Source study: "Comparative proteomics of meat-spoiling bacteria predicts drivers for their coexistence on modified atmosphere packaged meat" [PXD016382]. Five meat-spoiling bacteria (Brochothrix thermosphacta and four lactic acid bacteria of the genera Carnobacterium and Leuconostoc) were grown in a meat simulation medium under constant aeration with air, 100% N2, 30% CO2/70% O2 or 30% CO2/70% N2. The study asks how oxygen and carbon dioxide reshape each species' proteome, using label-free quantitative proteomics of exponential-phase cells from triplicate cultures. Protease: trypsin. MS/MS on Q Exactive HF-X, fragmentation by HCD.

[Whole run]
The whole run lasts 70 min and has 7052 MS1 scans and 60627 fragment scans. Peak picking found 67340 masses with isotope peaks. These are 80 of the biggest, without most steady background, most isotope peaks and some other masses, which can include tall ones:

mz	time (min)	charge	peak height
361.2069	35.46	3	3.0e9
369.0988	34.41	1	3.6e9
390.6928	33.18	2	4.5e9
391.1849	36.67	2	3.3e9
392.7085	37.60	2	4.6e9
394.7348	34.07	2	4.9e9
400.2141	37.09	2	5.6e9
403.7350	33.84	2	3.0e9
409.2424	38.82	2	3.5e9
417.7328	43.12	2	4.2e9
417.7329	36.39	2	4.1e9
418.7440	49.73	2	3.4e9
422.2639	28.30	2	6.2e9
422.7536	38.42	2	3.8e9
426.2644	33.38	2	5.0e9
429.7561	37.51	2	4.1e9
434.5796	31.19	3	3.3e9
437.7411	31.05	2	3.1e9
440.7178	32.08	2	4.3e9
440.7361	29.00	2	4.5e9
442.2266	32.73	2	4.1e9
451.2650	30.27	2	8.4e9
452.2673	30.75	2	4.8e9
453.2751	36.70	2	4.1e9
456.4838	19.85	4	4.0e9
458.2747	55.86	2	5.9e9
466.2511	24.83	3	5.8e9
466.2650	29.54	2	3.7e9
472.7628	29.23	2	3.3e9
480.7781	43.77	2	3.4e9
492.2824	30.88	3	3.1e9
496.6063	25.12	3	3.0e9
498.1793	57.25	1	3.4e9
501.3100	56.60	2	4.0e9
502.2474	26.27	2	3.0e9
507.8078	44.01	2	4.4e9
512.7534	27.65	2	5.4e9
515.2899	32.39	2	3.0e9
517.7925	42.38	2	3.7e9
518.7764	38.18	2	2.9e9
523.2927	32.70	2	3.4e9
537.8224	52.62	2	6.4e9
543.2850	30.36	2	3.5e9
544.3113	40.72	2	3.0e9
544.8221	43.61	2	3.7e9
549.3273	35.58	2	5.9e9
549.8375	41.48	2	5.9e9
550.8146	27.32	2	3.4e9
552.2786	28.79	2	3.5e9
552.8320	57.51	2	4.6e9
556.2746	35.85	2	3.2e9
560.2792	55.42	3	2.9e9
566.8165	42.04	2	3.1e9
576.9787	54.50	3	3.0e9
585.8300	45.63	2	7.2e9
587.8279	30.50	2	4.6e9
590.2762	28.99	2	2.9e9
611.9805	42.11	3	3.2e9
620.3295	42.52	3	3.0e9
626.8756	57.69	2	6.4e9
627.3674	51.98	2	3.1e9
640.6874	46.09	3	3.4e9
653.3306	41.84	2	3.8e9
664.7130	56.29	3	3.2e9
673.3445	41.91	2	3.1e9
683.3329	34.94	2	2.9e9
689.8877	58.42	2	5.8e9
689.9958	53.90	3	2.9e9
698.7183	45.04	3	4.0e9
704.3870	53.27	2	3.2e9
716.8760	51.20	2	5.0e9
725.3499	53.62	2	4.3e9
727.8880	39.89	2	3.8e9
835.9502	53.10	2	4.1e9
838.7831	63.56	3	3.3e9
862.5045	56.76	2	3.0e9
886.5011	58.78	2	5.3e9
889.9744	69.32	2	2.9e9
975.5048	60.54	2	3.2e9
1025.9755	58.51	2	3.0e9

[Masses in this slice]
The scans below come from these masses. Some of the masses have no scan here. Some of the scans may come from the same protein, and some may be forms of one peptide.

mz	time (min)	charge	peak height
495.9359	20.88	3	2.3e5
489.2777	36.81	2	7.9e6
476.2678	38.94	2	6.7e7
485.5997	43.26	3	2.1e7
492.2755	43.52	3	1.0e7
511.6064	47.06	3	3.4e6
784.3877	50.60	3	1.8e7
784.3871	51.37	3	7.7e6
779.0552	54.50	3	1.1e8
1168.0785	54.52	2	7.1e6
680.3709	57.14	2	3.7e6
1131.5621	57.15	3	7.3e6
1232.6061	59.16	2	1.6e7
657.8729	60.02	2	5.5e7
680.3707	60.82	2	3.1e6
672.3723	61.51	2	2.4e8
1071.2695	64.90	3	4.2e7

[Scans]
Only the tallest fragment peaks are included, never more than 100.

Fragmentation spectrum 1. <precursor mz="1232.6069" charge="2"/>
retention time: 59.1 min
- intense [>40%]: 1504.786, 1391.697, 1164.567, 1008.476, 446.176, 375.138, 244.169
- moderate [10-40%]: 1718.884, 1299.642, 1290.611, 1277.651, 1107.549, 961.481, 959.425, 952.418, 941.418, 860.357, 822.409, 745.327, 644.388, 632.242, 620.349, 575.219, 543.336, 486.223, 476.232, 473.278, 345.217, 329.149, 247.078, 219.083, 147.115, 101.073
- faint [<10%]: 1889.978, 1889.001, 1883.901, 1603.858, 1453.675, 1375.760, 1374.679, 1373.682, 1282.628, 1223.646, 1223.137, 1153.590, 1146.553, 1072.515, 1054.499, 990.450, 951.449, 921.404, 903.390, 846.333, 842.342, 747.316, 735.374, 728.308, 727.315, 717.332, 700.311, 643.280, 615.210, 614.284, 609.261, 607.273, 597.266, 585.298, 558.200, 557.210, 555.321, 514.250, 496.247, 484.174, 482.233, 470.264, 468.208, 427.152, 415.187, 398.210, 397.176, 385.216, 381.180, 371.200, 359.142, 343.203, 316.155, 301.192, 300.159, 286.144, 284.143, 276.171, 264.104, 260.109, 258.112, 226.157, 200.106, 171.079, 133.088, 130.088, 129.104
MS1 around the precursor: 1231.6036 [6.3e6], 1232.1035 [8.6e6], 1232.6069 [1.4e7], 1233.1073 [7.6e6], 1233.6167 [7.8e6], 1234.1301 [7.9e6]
Top candidate: DMQAEGIDVINLGVGESDFQTPK as its M+1 isotope 0.99
Peak identities:
ion	m/z
imm(Q)	101.073
y1-H2O	129.104
y1-NH3	130.088
y1	147.115
internal-QA	200.106
a2	219.083
y2-H2O	226.157
y2	244.169
b2	247.078
internal-AEG	258.112
internal-MQ	260.109
internal-GID	286.144
internal-EGI	300.159
internal-QAE	329.149
y3	345.217
internal-AEGI	371.200
b3	375.138
internal-GIDV	385.216
internal-EGID	415.187
b4	446.176
y4	473.278
b5-H2O	557.210
b5	575.219
b6-NH3	615.210
y5	620.349
b6	632.242
a7	717.332
b7-H2O	727.315
b7-NH3	728.308
y6	735.374
b7	745.327
y7	822.409
b8-H2O	842.342
b8	860.357
b9-H2O	941.418
y8	951.449
b9	959.425
y9	1008.476
b10-H2O	1054.499
b10	1072.515
y10	1107.549
y11-H2O	1146.553
y11	1164.567
y12	1277.651
b12	1299.642
y13-H2O	1373.682
y13-NH3	1374.679
y13	1391.697
y14	1504.786
y15	1603.858
y16	1718.884
y18	1889.001

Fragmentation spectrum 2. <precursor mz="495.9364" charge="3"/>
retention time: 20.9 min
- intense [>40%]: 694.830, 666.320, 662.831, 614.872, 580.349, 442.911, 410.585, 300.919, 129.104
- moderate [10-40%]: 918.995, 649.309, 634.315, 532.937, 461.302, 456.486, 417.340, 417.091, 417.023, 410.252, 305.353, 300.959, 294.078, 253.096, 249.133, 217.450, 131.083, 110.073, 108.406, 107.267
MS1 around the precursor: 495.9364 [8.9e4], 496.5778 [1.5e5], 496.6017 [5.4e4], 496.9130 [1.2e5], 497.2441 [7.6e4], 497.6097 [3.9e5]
Top candidate: not identified

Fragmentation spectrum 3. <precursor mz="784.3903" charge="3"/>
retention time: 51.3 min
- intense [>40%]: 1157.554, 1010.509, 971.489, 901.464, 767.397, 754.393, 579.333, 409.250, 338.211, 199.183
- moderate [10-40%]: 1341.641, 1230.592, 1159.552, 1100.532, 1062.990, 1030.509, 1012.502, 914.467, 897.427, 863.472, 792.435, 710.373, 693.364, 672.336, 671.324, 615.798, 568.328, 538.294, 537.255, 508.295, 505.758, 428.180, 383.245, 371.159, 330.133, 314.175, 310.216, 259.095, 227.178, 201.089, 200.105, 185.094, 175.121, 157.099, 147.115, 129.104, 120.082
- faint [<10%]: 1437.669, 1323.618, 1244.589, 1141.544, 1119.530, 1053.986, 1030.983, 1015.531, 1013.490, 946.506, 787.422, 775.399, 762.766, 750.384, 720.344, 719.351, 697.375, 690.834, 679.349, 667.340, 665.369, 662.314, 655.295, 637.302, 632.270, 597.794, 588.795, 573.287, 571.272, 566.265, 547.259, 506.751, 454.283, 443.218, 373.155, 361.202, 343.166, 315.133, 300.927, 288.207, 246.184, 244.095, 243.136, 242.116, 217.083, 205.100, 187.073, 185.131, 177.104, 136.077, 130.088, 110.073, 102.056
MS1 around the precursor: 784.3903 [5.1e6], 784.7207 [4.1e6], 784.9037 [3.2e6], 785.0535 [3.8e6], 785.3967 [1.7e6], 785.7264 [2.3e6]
Top candidate: ILEEAHVAM(ox)PSGEGFGMAGYLR 0.99
Peak identities:
ion	m/z
imm(E)	102.056
imm(H)	110.073
imm(F)	120.082
imm(Y)	136.077
internal-PS-CO	157.099
y1	175.121
internal-GF-CO	177.104
internal-PS	185.094
internal-GE	187.073
a2	199.183
internal-EA	201.089
internal-GF	205.100
b2	227.178
internal-PSG	242.116
internal-LE	243.136
internal-GEG	244.095
internal-EE	259.095
y2	288.207
internal-EEA	330.133
b3-H2O	338.211
internal-PSGE	371.159
internal-PSGEG	428.180
internal-LEEA	443.218
b9^2	505.758
y4	508.295
b5-H2O	538.294
y5	579.333
b11-H2O^2	588.795
y13-H2O^2	662.314
a6	665.369
y13^2	671.324
b13^2	690.834
b6	693.364
y6	710.373
b14^2	719.351
y7	767.397
b7	792.435
b8	863.472
y8	914.467
b9-CH4SO	946.506
y9	971.489
b9	1010.509
y20-CH4SO^2	1030.983
y20-H2O^2	1053.986
y20^2	1062.990
y10	1100.532
y21^2	1119.530
y11	1157.554
y12	1244.589
y13-H2O	1323.618
y13	1341.641

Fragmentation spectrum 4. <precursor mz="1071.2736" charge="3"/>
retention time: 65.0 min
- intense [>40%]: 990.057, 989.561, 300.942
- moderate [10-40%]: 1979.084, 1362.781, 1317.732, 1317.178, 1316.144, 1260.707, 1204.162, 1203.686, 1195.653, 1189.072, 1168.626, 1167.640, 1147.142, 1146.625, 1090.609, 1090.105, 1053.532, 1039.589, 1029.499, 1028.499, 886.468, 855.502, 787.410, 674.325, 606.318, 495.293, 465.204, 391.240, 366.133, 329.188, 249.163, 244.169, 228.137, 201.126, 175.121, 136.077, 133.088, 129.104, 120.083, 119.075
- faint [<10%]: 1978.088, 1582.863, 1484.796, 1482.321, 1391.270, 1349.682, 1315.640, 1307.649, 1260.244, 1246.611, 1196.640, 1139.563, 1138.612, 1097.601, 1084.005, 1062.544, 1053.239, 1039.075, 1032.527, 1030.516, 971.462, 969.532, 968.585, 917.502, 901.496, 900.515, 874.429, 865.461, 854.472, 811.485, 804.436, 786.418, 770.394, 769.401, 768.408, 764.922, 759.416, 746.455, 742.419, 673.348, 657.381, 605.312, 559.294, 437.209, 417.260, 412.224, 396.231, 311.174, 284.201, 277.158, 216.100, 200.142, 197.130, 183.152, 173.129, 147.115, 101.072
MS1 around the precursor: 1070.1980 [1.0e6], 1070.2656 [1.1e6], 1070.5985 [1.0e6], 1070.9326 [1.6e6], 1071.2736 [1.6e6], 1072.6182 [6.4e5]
Top candidate: LNTTFNLLNTVPGLQVSTKPQ(deam)GAFYLFPK as its M+2 isotope 0.35; else LNTTFNLLNTVPGLQ(deam)VSTKPQGAFYLFPK as its M+2 isotope 0.25; else LNTTFNLLNTVPGLQVSTKPQGAFYLFPK as its M+3 isotope 0.20
Peak identities (first sequence):
ion	m/z
imm(Q)	101.072
imm(F)	120.083
y1-H2O	129.104
imm(Y)	136.077
y1	147.115
a2	200.142
b2	228.137
y2	244.169
b3-H2O	311.174
b3	329.188
y3	391.240
internal-PGLQ	396.231
b4-H2O	412.224
b5-H2O	559.294
b6-H2O	673.348
b6-NH3	674.325
b7-H2O	786.418
b7-NH3	787.410
b7	804.436
y18^2	990.057
y19^2	1039.589
y20^2	1090.105
y20^2+i	1090.609
y21-NH3^2	1138.612
y21^2	1147.142
y10	1168.626
y22^2	1203.686
y13	1484.796
y18	1979.084

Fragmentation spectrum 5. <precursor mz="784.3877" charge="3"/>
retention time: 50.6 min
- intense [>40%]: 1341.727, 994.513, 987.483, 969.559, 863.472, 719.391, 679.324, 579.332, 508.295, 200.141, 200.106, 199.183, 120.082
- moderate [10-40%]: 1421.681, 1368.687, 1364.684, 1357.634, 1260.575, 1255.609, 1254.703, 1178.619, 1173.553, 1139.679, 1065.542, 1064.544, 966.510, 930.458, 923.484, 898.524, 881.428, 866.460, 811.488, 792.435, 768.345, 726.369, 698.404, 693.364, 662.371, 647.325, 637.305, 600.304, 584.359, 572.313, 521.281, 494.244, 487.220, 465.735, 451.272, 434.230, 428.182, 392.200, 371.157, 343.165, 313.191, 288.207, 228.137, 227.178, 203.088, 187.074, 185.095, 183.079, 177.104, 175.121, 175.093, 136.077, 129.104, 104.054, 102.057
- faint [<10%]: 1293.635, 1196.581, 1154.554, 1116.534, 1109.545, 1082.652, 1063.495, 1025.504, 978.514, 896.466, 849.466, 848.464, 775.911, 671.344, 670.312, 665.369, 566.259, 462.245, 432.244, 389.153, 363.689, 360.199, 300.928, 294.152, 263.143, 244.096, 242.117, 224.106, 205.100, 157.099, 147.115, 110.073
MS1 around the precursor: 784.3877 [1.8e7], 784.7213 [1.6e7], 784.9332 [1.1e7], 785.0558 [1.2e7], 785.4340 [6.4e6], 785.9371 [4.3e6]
Same precursor as scan 3. A modification may sit on another residue here, which would move the fragments between the two sites. The peaks in common include that scan's b2, b6, b7, b8, y1, y2, y4 and y5.
Top candidate: ILEEAHVAMPSGEGFGM(ox)AGYLR 0.99
Peak identities:
ion	m/z
imm(E)	102.057
imm(M)	104.054
imm(H)	110.073
imm(F)	120.082
imm(Y)	136.077
internal-PS-CO	157.099
internal-AM-CO	175.093
y1	175.121
internal-GF-CO	177.104
internal-PS	185.095
internal-GE	187.074
a2	199.183
internal-AM	203.088
internal-GF	205.100
internal-PSG-H2O	224.106
b2	227.178
internal-PSG	242.117
internal-GEG	244.096
y2	288.207
y7-CH4SO^2	360.199
y6^2	363.689
internal-PSGE	371.157
y7^2	392.200
internal-PSGEG	428.182
b8^2	432.244
y3	451.272
y9-CH4SO^2	462.245
y8^2	465.735
y9^2	494.244
y4	508.295
y5	579.332
y13-CH4SO^2	647.325
y6-CH4SO	662.371
a6	665.369
y13-H2O^2	670.312
y13^2	679.324
b6	693.364
y7-CH4SO	719.391
y6	726.369
b7	792.435
b8	863.472
y8-CH4SO	866.460
y9-CH4SO	923.484
y8	930.458
y9	987.483
b9	994.513
y11-CH4SO	1109.545
y10	1116.534
y11	1173.553
y12-CH4SO	1196.581
y12	1260.575
y13-CH4SO	1293.635
y13	1357.634
b14	1421.681
Likely interfering peptide: AQLTEEDFINIM(ox)K, 2+, precursor 784.40. Ions: y1 147.115, b2 200.106, y2 294.152, b3 313.191, y4 521.281, y7 896.466, y8 1025.504, y9 1154.554, y10 1255.609, y11 1368.687

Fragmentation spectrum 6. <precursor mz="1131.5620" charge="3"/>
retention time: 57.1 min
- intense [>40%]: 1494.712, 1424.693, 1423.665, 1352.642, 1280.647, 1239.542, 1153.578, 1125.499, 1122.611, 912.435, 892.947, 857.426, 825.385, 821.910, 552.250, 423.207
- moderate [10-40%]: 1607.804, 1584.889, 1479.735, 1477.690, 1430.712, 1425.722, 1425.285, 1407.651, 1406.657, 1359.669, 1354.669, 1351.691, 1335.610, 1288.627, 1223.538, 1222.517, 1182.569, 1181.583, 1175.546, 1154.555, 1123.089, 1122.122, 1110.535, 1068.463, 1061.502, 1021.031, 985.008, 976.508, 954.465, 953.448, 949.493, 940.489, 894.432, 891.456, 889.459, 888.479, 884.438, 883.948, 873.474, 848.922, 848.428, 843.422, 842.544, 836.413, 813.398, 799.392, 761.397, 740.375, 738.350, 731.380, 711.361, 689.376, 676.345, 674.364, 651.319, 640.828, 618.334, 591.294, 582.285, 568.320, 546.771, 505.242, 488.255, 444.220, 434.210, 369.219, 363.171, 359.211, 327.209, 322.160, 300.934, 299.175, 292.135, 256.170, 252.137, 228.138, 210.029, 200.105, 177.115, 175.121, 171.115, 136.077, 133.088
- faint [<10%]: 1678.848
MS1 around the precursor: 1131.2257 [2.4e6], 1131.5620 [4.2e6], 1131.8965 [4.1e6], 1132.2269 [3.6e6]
Top candidate: LLDHMTSNPTAVAQYAAIAALNGN(deam)QSSVETM(ox)R as its M+1 isotope 0.90
Peak identities:
ion	m/z
imm(Y)	136.077
internal-AV	171.115
y1	175.121
internal-AQ	200.105
internal-LN	228.138
internal-AAI	256.170
internal-QY	292.135
internal-VAQ	299.175
y2	322.160
internal-AAIA	327.209
y3-CH4SO	359.211
internal-AQY	363.171
internal-PTAV	369.219
y3	423.207
internal-AQYA	434.210
y4-CH4SO	488.255
b9^2	505.242
b10-H2O^2	546.771
y4	552.250
internal-PTAVAQ	568.320
b11-H2O^2	582.285
b11^2	591.294
b12^2	640.828
y5	651.319
b13^2	676.345
b6	711.361
y6	738.350
b14^2	740.375
b15-NH3^2	813.398
b15^2	821.910
y7	825.385
b16-H2O^2	848.428
b16-NH3^2	848.922
b16^2	857.426
b17-H2O^2	883.948
b17-NH3^2	884.438
b17^2	892.947
b8-H2O	894.432
b8	912.435
b18-H2O^2	940.489
b18^2	949.493
y8	953.448
b19^2	985.008
y10-CH4SO	1061.502
y9	1068.463
b10	1110.535
y10	1125.499
a11	1153.578
y11-CH4SO	1175.546
b11	1181.583
y11-NH3	1222.517
y11	1239.542
b12	1280.647
y25-H2O^2	1288.627
y12-NH3	1335.610
b13	1351.691
y12	1352.642
y13-CH4SO	1359.669
y13	1423.665
y14-CH4SO	1430.712
y14-NH3	1477.690
b14	1479.735
y14	1494.712
y15	1607.804

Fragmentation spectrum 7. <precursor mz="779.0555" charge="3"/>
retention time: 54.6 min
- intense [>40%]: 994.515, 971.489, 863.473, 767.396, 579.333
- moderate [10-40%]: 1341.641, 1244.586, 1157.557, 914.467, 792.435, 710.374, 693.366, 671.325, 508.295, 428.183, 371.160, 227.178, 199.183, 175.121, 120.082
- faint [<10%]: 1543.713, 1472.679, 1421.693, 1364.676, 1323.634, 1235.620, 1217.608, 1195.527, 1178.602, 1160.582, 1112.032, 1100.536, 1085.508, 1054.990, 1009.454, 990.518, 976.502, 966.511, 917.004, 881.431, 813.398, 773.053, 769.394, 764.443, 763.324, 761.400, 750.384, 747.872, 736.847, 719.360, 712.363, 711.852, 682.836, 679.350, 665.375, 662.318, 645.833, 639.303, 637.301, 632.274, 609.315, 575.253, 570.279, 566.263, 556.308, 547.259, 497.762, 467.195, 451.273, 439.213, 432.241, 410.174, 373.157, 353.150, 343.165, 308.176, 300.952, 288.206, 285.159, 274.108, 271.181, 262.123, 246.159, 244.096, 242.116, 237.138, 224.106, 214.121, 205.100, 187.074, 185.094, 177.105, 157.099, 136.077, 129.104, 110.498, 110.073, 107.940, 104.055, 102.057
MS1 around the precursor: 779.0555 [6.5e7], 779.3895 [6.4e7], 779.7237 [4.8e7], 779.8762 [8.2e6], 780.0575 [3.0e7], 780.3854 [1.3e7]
Relative to scan 5, the neutral mass is about 16.00 Da lighter. Recurring here: scan 5's b8^2, b9, b14, y1, y2, y3, y4 and y5. Moved by the same mass: that scan's y6 to 710.374, y8 to 914.467, y9 to 971.489, y10 to 1100.536, y11 to 1157.557.
Top candidate: ILEEAHVAMPSGEGFGMAGYLR 0.99
Peak identities:
ion	m/z
imm(E)	102.057
imm(M)	104.055
imm(H)	110.073
imm(F)	120.082
imm(Y)	136.077
internal-PS-CO	157.099
y1	175.121
internal-GF-CO	177.105
internal-PS	185.094
internal-GE	187.074
a2	199.183
internal-GF	205.100
internal-PSG-H2O	224.106
b2	227.178
internal-HV	237.138
internal-PSG	242.116
internal-GEG	244.096
internal-GFG	262.123
y2-NH3	271.181
internal-SGE	274.108
y2	288.206
internal-AHV	308.176
internal-PSGE	371.160
internal-MPSG	373.157
internal-PSGEG	428.183
b8^2	432.241
y3	451.273
internal-EEAH	467.195
b9^2	497.762
y4	508.295
b5	556.308
y11-H2O^2	570.279
internal-PSGEGF	575.253
y5	579.333
b12-H2O^2	609.315
y13-H2O^2	662.318
a6	665.375
y13^2	671.325
b13^2	682.836
b6	693.366
y6	710.374
y14^2	736.847
a7	764.443
y7	767.396
p-H2O^3	773.053
b7	792.435
b16^2	813.398
b8	863.473
y17-H2O^2	881.431
y8	914.467
y9	971.489
b9-H2O	976.502
b9	994.515
y20^2	1054.990
y10	1100.536
y11	1157.557
b11-H2O	1160.582
b11	1178.602
b12-H2O	1217.608
b12	1235.620
y12	1244.586
y13-H2O	1323.634
y13	1341.641
b13	1364.676
b14	1421.693
y14	1472.679
y15	1543.713

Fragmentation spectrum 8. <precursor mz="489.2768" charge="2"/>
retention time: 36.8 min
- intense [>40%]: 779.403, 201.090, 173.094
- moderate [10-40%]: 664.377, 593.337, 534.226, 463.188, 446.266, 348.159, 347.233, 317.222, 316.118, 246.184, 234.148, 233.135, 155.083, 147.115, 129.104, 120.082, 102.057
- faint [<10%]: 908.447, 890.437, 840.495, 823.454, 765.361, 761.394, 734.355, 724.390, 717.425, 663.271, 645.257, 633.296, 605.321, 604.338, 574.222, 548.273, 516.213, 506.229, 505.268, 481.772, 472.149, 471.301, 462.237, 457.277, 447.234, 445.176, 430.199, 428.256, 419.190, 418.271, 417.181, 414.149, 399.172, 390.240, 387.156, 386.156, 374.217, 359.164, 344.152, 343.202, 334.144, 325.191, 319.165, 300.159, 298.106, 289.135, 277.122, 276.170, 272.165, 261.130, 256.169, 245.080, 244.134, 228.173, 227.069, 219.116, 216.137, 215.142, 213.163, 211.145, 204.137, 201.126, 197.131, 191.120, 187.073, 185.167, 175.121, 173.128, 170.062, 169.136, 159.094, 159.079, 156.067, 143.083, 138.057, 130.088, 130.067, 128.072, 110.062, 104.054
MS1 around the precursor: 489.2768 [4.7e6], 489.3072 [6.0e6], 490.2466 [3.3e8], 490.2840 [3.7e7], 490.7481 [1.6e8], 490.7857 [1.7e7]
Top candidate: M(ox)IIVDGVSK 0.90
Peak identities:
ion	m/z
imm(M)	104.054
y1-H2O	129.104
y1-NH3	130.088
y1	147.115
b2-CH4SO	197.131
y2-H2O	216.137
a2	233.135
y2	234.148
y5-H2O^2	244.134
b2	261.130
b3	374.217
y4	390.240
p-CH4SO^2	457.277
y5	505.268
y6	604.338
y7	717.425
Likely interfering peptide: AEDAFEAVK, 2+, precursor 490.25. Ions: b2 201.090, y2 246.184, b3 316.118, y3 317.222, b4 387.156, y4 446.266, b5 534.226, y5 593.337, b6 663.271, y6 664.377, y7 779.403, y8 908.447

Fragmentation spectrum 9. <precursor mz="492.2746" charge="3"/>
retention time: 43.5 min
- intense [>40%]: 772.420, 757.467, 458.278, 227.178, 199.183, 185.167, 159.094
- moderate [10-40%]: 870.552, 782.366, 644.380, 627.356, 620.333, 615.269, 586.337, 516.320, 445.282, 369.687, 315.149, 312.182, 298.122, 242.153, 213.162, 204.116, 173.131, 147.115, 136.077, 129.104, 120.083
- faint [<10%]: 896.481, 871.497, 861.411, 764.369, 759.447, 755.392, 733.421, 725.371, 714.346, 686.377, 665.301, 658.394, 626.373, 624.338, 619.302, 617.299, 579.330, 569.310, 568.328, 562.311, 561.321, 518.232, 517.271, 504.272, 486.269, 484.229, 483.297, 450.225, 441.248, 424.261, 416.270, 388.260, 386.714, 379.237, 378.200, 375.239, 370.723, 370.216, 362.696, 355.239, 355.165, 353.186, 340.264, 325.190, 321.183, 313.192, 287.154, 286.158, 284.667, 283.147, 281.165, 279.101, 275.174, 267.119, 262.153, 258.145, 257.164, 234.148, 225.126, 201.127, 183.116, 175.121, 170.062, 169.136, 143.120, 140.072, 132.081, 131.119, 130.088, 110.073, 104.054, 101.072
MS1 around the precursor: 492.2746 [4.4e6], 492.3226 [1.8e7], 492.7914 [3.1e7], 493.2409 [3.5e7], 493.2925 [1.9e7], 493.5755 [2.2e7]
Top candidate: QTLVHYIGIESSK 0.75; else QLTVHYIGIESSK 0.10
Peak identities (first sequence):
ion	m/z
a1	101.072
imm(H)	110.073
y1-H2O	129.104
y1-NH3	130.088
imm(Y)	136.077
y1	147.115
y2	234.148
b5-H2O^2	281.165
y3	321.183
b3-H2O	325.190
b6-H2O^2	362.696
b4-H2O	424.261
y4	450.225
p-H2O^3	486.269
y9^2	517.271
b5-H2O	561.321
b5-NH3	562.311
b10-NH3^2	569.310
b5	579.330
y6	620.333
b6-NH3	725.371
y7	733.421
y8	896.481
Likely interfering peptide: VPAGEYFVMGDHR, 3+, precursor 493.24. Ions: y1 175.121, y2 312.182, y4 484.229, b6 617.299, y6 714.346, b7 764.369, y7 861.411

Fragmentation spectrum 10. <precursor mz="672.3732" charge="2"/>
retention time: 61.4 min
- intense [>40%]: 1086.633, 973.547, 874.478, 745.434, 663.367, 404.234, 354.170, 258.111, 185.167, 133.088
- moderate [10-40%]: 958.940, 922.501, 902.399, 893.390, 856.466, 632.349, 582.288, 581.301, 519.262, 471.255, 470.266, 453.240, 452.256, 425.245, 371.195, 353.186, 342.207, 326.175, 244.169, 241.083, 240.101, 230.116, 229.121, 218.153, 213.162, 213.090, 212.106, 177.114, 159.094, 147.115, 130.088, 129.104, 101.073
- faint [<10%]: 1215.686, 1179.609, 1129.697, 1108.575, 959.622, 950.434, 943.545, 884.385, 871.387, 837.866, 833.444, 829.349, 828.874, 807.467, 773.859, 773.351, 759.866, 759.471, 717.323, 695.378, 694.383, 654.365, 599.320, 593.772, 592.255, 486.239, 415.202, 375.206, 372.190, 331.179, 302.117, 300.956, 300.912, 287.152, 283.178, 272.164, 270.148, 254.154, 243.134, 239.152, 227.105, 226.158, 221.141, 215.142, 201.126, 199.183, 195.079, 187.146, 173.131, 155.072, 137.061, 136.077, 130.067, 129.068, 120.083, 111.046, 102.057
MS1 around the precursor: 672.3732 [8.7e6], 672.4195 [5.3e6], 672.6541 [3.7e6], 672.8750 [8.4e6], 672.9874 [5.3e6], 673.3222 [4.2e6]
Top candidate: QELVELLDWAK 0.99
Peak identities:
ion	m/z
a1	101.073
imm(E)	102.057
y1-H2O	129.104
y1-NH3	130.088
y1	147.115
imm(W)	159.094
internal-LV-CO	185.167
y2-NH3	201.126
internal-LV	213.162
y2	218.153
internal-VE	229.121
a2	230.116
b2-H2O	240.101
b2-NH3	241.083
b2	258.111
internal-DW	302.117
internal-ELV	342.207
b3-H2O	353.186
b3-NH3	354.170
b3	371.195
y3	404.234
internal-LDW	415.202
b4-H2O	452.256
b4-NH3	453.240
b4	470.266
internal-LDWA	486.239
y4	519.262
b5-H2O	581.301
b5-NH3	582.288
y5	632.349
p-H2O^2	663.367
b6-H2O	694.383
y6	745.434
b7-H2O	807.467
y7-H2O	856.466
y7	874.478
b8-H2O	922.501
y8	973.547
y9	1086.633
b9-H2O	1108.575
b10-H2O	1179.609
y10	1215.686

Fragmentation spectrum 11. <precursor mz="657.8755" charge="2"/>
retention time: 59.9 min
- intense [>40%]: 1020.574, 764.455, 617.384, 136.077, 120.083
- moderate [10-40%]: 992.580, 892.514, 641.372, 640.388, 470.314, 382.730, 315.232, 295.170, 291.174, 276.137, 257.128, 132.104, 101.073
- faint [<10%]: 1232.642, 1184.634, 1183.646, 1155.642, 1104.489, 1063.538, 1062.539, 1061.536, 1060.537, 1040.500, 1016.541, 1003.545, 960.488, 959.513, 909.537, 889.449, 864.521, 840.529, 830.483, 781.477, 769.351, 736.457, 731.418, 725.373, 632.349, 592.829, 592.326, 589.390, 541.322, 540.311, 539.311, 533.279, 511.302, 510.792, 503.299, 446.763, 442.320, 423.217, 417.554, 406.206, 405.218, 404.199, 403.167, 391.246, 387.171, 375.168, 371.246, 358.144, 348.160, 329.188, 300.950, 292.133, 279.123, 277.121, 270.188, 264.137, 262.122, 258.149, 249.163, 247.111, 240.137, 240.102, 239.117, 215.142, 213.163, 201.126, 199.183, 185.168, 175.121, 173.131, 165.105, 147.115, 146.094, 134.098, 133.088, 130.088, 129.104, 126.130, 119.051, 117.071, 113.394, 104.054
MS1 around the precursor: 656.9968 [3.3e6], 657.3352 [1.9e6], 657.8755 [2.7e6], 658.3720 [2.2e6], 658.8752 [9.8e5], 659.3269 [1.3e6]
Top candidate: RLTVFFQQYI 0.99
Peak identities:
ion	m/z
imm(Q)	101.073
imm(F)	120.083
y1	132.104
imm(Y)	136.077
internal-TV-CO	173.131
internal-TV	201.126
internal-LT	215.142
internal-QQ	257.128
internal-QY-CO	264.137
internal-FQ	276.137
internal-QY	292.133
y2	295.170
b3	371.246
b6^2	382.730
internal-FQQ	404.199
y3-H2O	405.218
y3-NH3	406.206
a4	442.320
b7^2	446.763
b4	470.314
b8^2	510.792
y4-H2O	533.279
a5	589.390
b9^2	592.326
b9^2+i	592.829
b5	617.384
a6	736.457
b6	764.455
a7	864.521
b7	892.514
a8	992.580
b8-NH3	1003.545
b8	1020.574
a9	1155.642
b9	1183.646

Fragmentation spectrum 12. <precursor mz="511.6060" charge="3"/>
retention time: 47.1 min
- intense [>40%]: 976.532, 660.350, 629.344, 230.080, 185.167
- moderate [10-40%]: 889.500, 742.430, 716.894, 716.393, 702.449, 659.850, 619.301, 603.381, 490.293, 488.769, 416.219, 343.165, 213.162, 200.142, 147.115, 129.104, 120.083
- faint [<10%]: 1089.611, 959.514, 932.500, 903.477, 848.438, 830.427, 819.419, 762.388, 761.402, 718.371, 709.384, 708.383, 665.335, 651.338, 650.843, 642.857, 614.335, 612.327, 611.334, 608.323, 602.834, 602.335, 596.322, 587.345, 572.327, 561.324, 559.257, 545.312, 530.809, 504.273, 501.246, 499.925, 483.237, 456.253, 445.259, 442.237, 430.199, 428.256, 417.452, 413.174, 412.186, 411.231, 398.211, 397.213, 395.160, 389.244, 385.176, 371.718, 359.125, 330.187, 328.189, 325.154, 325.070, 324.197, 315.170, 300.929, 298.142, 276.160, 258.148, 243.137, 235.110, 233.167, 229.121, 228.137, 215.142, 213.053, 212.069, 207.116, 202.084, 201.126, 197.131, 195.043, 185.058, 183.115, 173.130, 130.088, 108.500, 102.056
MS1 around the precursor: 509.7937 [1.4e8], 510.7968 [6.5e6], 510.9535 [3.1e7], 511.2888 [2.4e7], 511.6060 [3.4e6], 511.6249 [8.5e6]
Top candidate: NDELKLTVDDLEK as its M+1 isotope 0.99
Peak identities:
ion	m/z
imm(E)	102.056
y1-H2O	129.104
y1-NH3	130.088
y1	147.115
a2	202.084
b2-H2O	212.069
b2-NH3	213.053
b2	230.080
y2-H2O	258.148
y2	276.160
b3	359.125
y3	389.244
y4	504.273
y9^2	530.809
y10^2	587.345
y5	619.301
y11-H2O^2	642.857
y12^2	709.384
y6	718.371
y7	819.419
y8	932.500

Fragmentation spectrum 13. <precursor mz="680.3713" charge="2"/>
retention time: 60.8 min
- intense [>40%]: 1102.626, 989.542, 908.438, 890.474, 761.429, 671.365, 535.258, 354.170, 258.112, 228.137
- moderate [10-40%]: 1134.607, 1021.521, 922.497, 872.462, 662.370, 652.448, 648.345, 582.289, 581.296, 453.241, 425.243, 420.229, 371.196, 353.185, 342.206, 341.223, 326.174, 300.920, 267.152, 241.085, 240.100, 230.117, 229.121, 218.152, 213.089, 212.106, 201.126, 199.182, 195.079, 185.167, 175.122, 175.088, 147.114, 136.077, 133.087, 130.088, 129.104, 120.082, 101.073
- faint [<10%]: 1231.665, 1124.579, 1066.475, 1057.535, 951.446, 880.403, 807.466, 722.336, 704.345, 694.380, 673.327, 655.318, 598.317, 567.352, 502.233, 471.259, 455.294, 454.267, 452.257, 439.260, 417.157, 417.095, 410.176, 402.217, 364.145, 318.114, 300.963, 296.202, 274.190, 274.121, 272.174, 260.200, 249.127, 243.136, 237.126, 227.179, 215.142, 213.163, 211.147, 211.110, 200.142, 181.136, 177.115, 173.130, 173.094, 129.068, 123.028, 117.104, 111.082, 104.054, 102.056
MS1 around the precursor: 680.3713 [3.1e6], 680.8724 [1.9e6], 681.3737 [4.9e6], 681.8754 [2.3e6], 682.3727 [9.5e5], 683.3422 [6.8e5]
Compared with scan 10, this peptide measures about 16.00 Da heavier. Shared peaks include scan 10's b2, b3, y1 and y2. Moved by the same mass: scan 10's y3 to 420.229, y4 to 535.258, y5 to 648.345, y6 to 761.429, y7 to 890.474.
Top candidate: QELVELLDW(ox)AK 0.90
Peak identities:
ion	m/z
a1	101.073
imm(E)	102.056
y1-H2O	129.104
y1-NH3	130.088
y1	147.114
internal-LV-CO	185.167
internal-LL-CO	199.182
y2-H2O	200.142
y2-NH3	201.126
internal-VE-H2O	211.110
internal-LV	213.163
internal-EL-CO	215.142
y2	218.152
internal-LL	227.179
internal-VE	229.121
a2	230.117
b2-H2O	240.100
b2-NH3	241.085
internal-EL	243.136
b2	258.112
internal-W(ox)A	274.121
internal-DW(ox)	318.114
internal-ELV	342.206
b3-H2O	353.185
b3-NH3	354.170
b3	371.196
y3-H2O	402.217
y3	420.229
b4-H2O	452.257
b4-NH3	453.241
internal-LVEL	455.294
internal-LDW(ox)A	502.233
y4	535.258
b5-H2O	581.296
b5-NH3	582.289
y5	648.345
p-H2O^2	671.365
b6-H2O	694.380
y6	761.429
b7-H2O	807.466
y7-H2O	872.462
y7	890.474
b8-H2O	922.497
y8	989.542
y9	1102.626
b9-H2O	1124.579
y10	1231.665

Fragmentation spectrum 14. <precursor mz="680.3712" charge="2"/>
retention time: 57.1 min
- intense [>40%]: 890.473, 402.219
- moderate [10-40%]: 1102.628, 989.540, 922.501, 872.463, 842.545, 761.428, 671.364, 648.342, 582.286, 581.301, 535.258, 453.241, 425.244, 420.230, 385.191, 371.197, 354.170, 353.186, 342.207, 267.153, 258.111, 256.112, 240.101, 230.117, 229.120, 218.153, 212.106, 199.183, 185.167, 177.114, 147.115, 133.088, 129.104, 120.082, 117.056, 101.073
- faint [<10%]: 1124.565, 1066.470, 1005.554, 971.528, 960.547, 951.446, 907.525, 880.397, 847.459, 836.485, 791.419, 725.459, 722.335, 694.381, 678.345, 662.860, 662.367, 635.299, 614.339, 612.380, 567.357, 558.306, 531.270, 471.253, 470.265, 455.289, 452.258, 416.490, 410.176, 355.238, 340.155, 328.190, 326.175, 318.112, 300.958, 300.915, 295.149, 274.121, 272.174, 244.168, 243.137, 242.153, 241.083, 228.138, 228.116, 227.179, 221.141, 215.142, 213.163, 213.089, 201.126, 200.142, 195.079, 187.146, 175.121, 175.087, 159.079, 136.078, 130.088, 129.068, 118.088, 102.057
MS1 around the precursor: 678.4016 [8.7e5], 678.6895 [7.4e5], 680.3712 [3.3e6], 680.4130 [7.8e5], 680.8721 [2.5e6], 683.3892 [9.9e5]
Same precursor as scan 13, but 4 min earlier. Recurring here: scan 13's y2, y3, y4, y5, y6, y7, y8 and y9.
Top candidate: QELVELLDW(ox)AK 0.90
Peak identities:
ion	m/z
a1	101.073
imm(E)	102.057
y1-H2O	129.104
y1-NH3	130.088
y1	147.115
internal-LV-CO	185.167
internal-LL-CO	199.183
y2-H2O	200.142
y2-NH3	201.126
internal-LV	213.163
internal-EL-CO	215.142
y2	218.153
internal-LL	227.179
internal-VE	229.120
a2	230.117
b2-H2O	240.101
b2-NH3	241.083
internal-EL	243.137
b2	258.111
internal-W(ox)A	274.121
internal-DW(ox)	318.112
internal-ELV	342.207
b3-H2O	353.186
b3-NH3	354.170
b3	371.197
y3-H2O	402.219
y3	420.230
b4-H2O	452.258
b4-NH3	453.241
internal-LVEL	455.289
b4	470.265
internal-ELVE	471.253
y4	535.258
b5-H2O	581.301
b5-NH3	582.286
y5	648.342
p-H2O^2	671.364
b6-H2O	694.381
y6	761.428
y7-H2O	872.463
y7	890.473
b8-H2O	922.501
y8-H2O	971.528
y8	989.540
y9	1102.628

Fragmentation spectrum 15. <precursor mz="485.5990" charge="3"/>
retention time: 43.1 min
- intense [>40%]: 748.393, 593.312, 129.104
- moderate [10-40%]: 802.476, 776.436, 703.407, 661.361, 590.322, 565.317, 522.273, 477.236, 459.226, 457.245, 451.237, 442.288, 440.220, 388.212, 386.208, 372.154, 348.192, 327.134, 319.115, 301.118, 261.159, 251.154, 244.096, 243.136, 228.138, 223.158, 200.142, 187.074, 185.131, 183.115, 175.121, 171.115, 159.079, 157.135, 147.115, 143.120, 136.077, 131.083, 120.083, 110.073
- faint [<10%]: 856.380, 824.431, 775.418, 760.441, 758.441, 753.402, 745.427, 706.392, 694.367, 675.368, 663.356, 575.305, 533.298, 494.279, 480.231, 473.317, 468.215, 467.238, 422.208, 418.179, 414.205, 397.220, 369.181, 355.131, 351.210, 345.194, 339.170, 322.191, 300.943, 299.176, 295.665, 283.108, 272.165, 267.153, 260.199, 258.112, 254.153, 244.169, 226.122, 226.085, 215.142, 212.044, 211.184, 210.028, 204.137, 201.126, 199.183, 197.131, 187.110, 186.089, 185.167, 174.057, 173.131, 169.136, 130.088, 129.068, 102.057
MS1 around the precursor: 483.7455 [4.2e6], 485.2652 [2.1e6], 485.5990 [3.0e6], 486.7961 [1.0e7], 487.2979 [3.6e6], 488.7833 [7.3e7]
Top candidate: HIAEAAISAIESNK as its M+1 isotope 0.99
Peak identities:
ion	m/z
imm(E)	102.057
imm(H)	110.073
y1-H2O	129.104
y1-NH3	130.088
y2^2	131.083
y1	147.115
internal-IA-CO	157.135
internal-SA	159.079
internal-IS-CO	173.131
internal-IS-H2O	183.115
internal-IA	185.131
internal-IS	201.126
internal-IE-CO	215.142
a2	223.158
b4^2	226.122
internal-IE	243.136
b2	251.154
internal-AIS-H2O	254.153
y2	261.159
internal-AIS	272.165
y5^2	295.665
b3	322.191
y3	348.192
b8-H2O^2	388.212
b8^2	397.220
b4	451.237
y4-H2O	459.226
y4	477.236
a5	494.279
b5	522.273
a6	565.317
b6-H2O	575.305
y5	590.322
b6	593.312
y6	661.361
b7	706.392
y7	748.393
b8-H2O	775.418

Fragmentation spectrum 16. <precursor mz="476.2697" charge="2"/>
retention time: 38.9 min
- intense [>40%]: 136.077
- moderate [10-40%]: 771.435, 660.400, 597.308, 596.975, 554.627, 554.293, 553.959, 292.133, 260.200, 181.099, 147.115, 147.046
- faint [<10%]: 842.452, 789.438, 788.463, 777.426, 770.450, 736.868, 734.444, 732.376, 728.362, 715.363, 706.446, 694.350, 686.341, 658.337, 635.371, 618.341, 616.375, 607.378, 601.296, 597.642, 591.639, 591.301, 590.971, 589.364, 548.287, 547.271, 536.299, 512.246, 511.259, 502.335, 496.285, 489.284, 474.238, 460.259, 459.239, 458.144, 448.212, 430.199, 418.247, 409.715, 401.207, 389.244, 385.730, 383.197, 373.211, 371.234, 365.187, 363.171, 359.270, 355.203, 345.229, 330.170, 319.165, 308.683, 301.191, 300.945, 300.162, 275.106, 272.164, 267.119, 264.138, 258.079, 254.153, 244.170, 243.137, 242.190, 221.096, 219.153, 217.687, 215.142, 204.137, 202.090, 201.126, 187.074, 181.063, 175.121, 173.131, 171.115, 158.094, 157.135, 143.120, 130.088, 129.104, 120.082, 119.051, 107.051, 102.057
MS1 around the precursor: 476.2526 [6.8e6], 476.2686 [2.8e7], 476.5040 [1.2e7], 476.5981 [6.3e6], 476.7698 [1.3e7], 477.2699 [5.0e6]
Top candidate: YQASIELK 0.90
Peak identities:
ion	m/z
imm(E)	102.057
y1-H2O	129.104
y1-NH3	130.088
imm(Y)	136.077
y1	147.115
y2-H2O	242.190
internal-ASI-H2O	254.153
y2	260.200
a2	264.138
internal-ASI	272.164
b2-NH3	275.106
b2	292.133
internal-SIE	330.170
b3	363.171
y3-H2O	371.234
y7-H2O^2	385.730
y3	389.244
internal-ASIE	401.207
y5	589.364
y6	660.400
y7-H2O	770.450
y7-NH3	771.435
y7	788.463

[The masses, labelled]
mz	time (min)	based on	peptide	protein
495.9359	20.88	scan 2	unknown	-
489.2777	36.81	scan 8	M(ox)IIVDGVSK	Aminotransferase (A0AB35G087)
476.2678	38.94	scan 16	YQASIELK	Aminotransferase (A0AB35G087)
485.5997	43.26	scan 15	HIAEAAISAIESNK as its M+1 isotope	Aminotransferase (A0AB35G087)
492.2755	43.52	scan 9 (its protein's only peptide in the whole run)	QTLVHYIGIESSK (uncertain)	Prenyltransferase (A0AB35G1T7), if the peptide is right (rests on one peptide)
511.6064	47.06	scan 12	NDELKLTVDDLEK as its M+1 isotope	Aminotransferase (A0AB35G087)
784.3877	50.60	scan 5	ILEEAHVAMPSGEGFGM(ox)AGYLR	Aminotransferase (A0AB35G087)
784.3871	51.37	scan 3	ILEEAHVAM(ox)PSGEGFGMAGYLR	Aminotransferase (A0AB35G087)
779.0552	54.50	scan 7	ILEEAHVAMPSGEGFGMAGYLR	Aminotransferase (A0AB35G087)
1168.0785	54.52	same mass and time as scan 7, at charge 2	ILEEAHVAMPSGEGFGMAGYLR	Aminotransferase (A0AB35G087)
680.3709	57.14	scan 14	QELVELLDW(ox)AK	Aminotransferase (A0AB35G087)
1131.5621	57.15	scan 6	LLDHMTSNPTAVAQYAAIAALNGN(deam)QSSVETM(ox)R as its M+1 isotope	Aminotransferase (A0AB35G087)
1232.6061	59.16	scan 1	DMQAEGIDVINLGVGESDFQTPK as its M+1 isotope	Aminotransferase (A0AB35G087)
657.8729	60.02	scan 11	RLTVFFQQYI	a variant or close relative of Aminotransferase (A0AB35G087)
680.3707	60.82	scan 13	QELVELLDW(ox)AK	Aminotransferase (A0AB35G087)
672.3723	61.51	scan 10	QELVELLDWAK	Aminotransferase (A0AB35G087)
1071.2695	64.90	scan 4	LNTTFNLLNTVPGLQVSTKPQ(deam)GAFYLFPK as its M+2 isotope (uncertain)	Aminotransferase (A0AB35G087)

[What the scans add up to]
- Scans 1, 3, 4, 5, 6, 7, 8, 10, 11, 12, 13, 14, 15 and 16: 10 peptides of Aminotransferase (KII88_07490, A0AB35G087) or of its close relatives.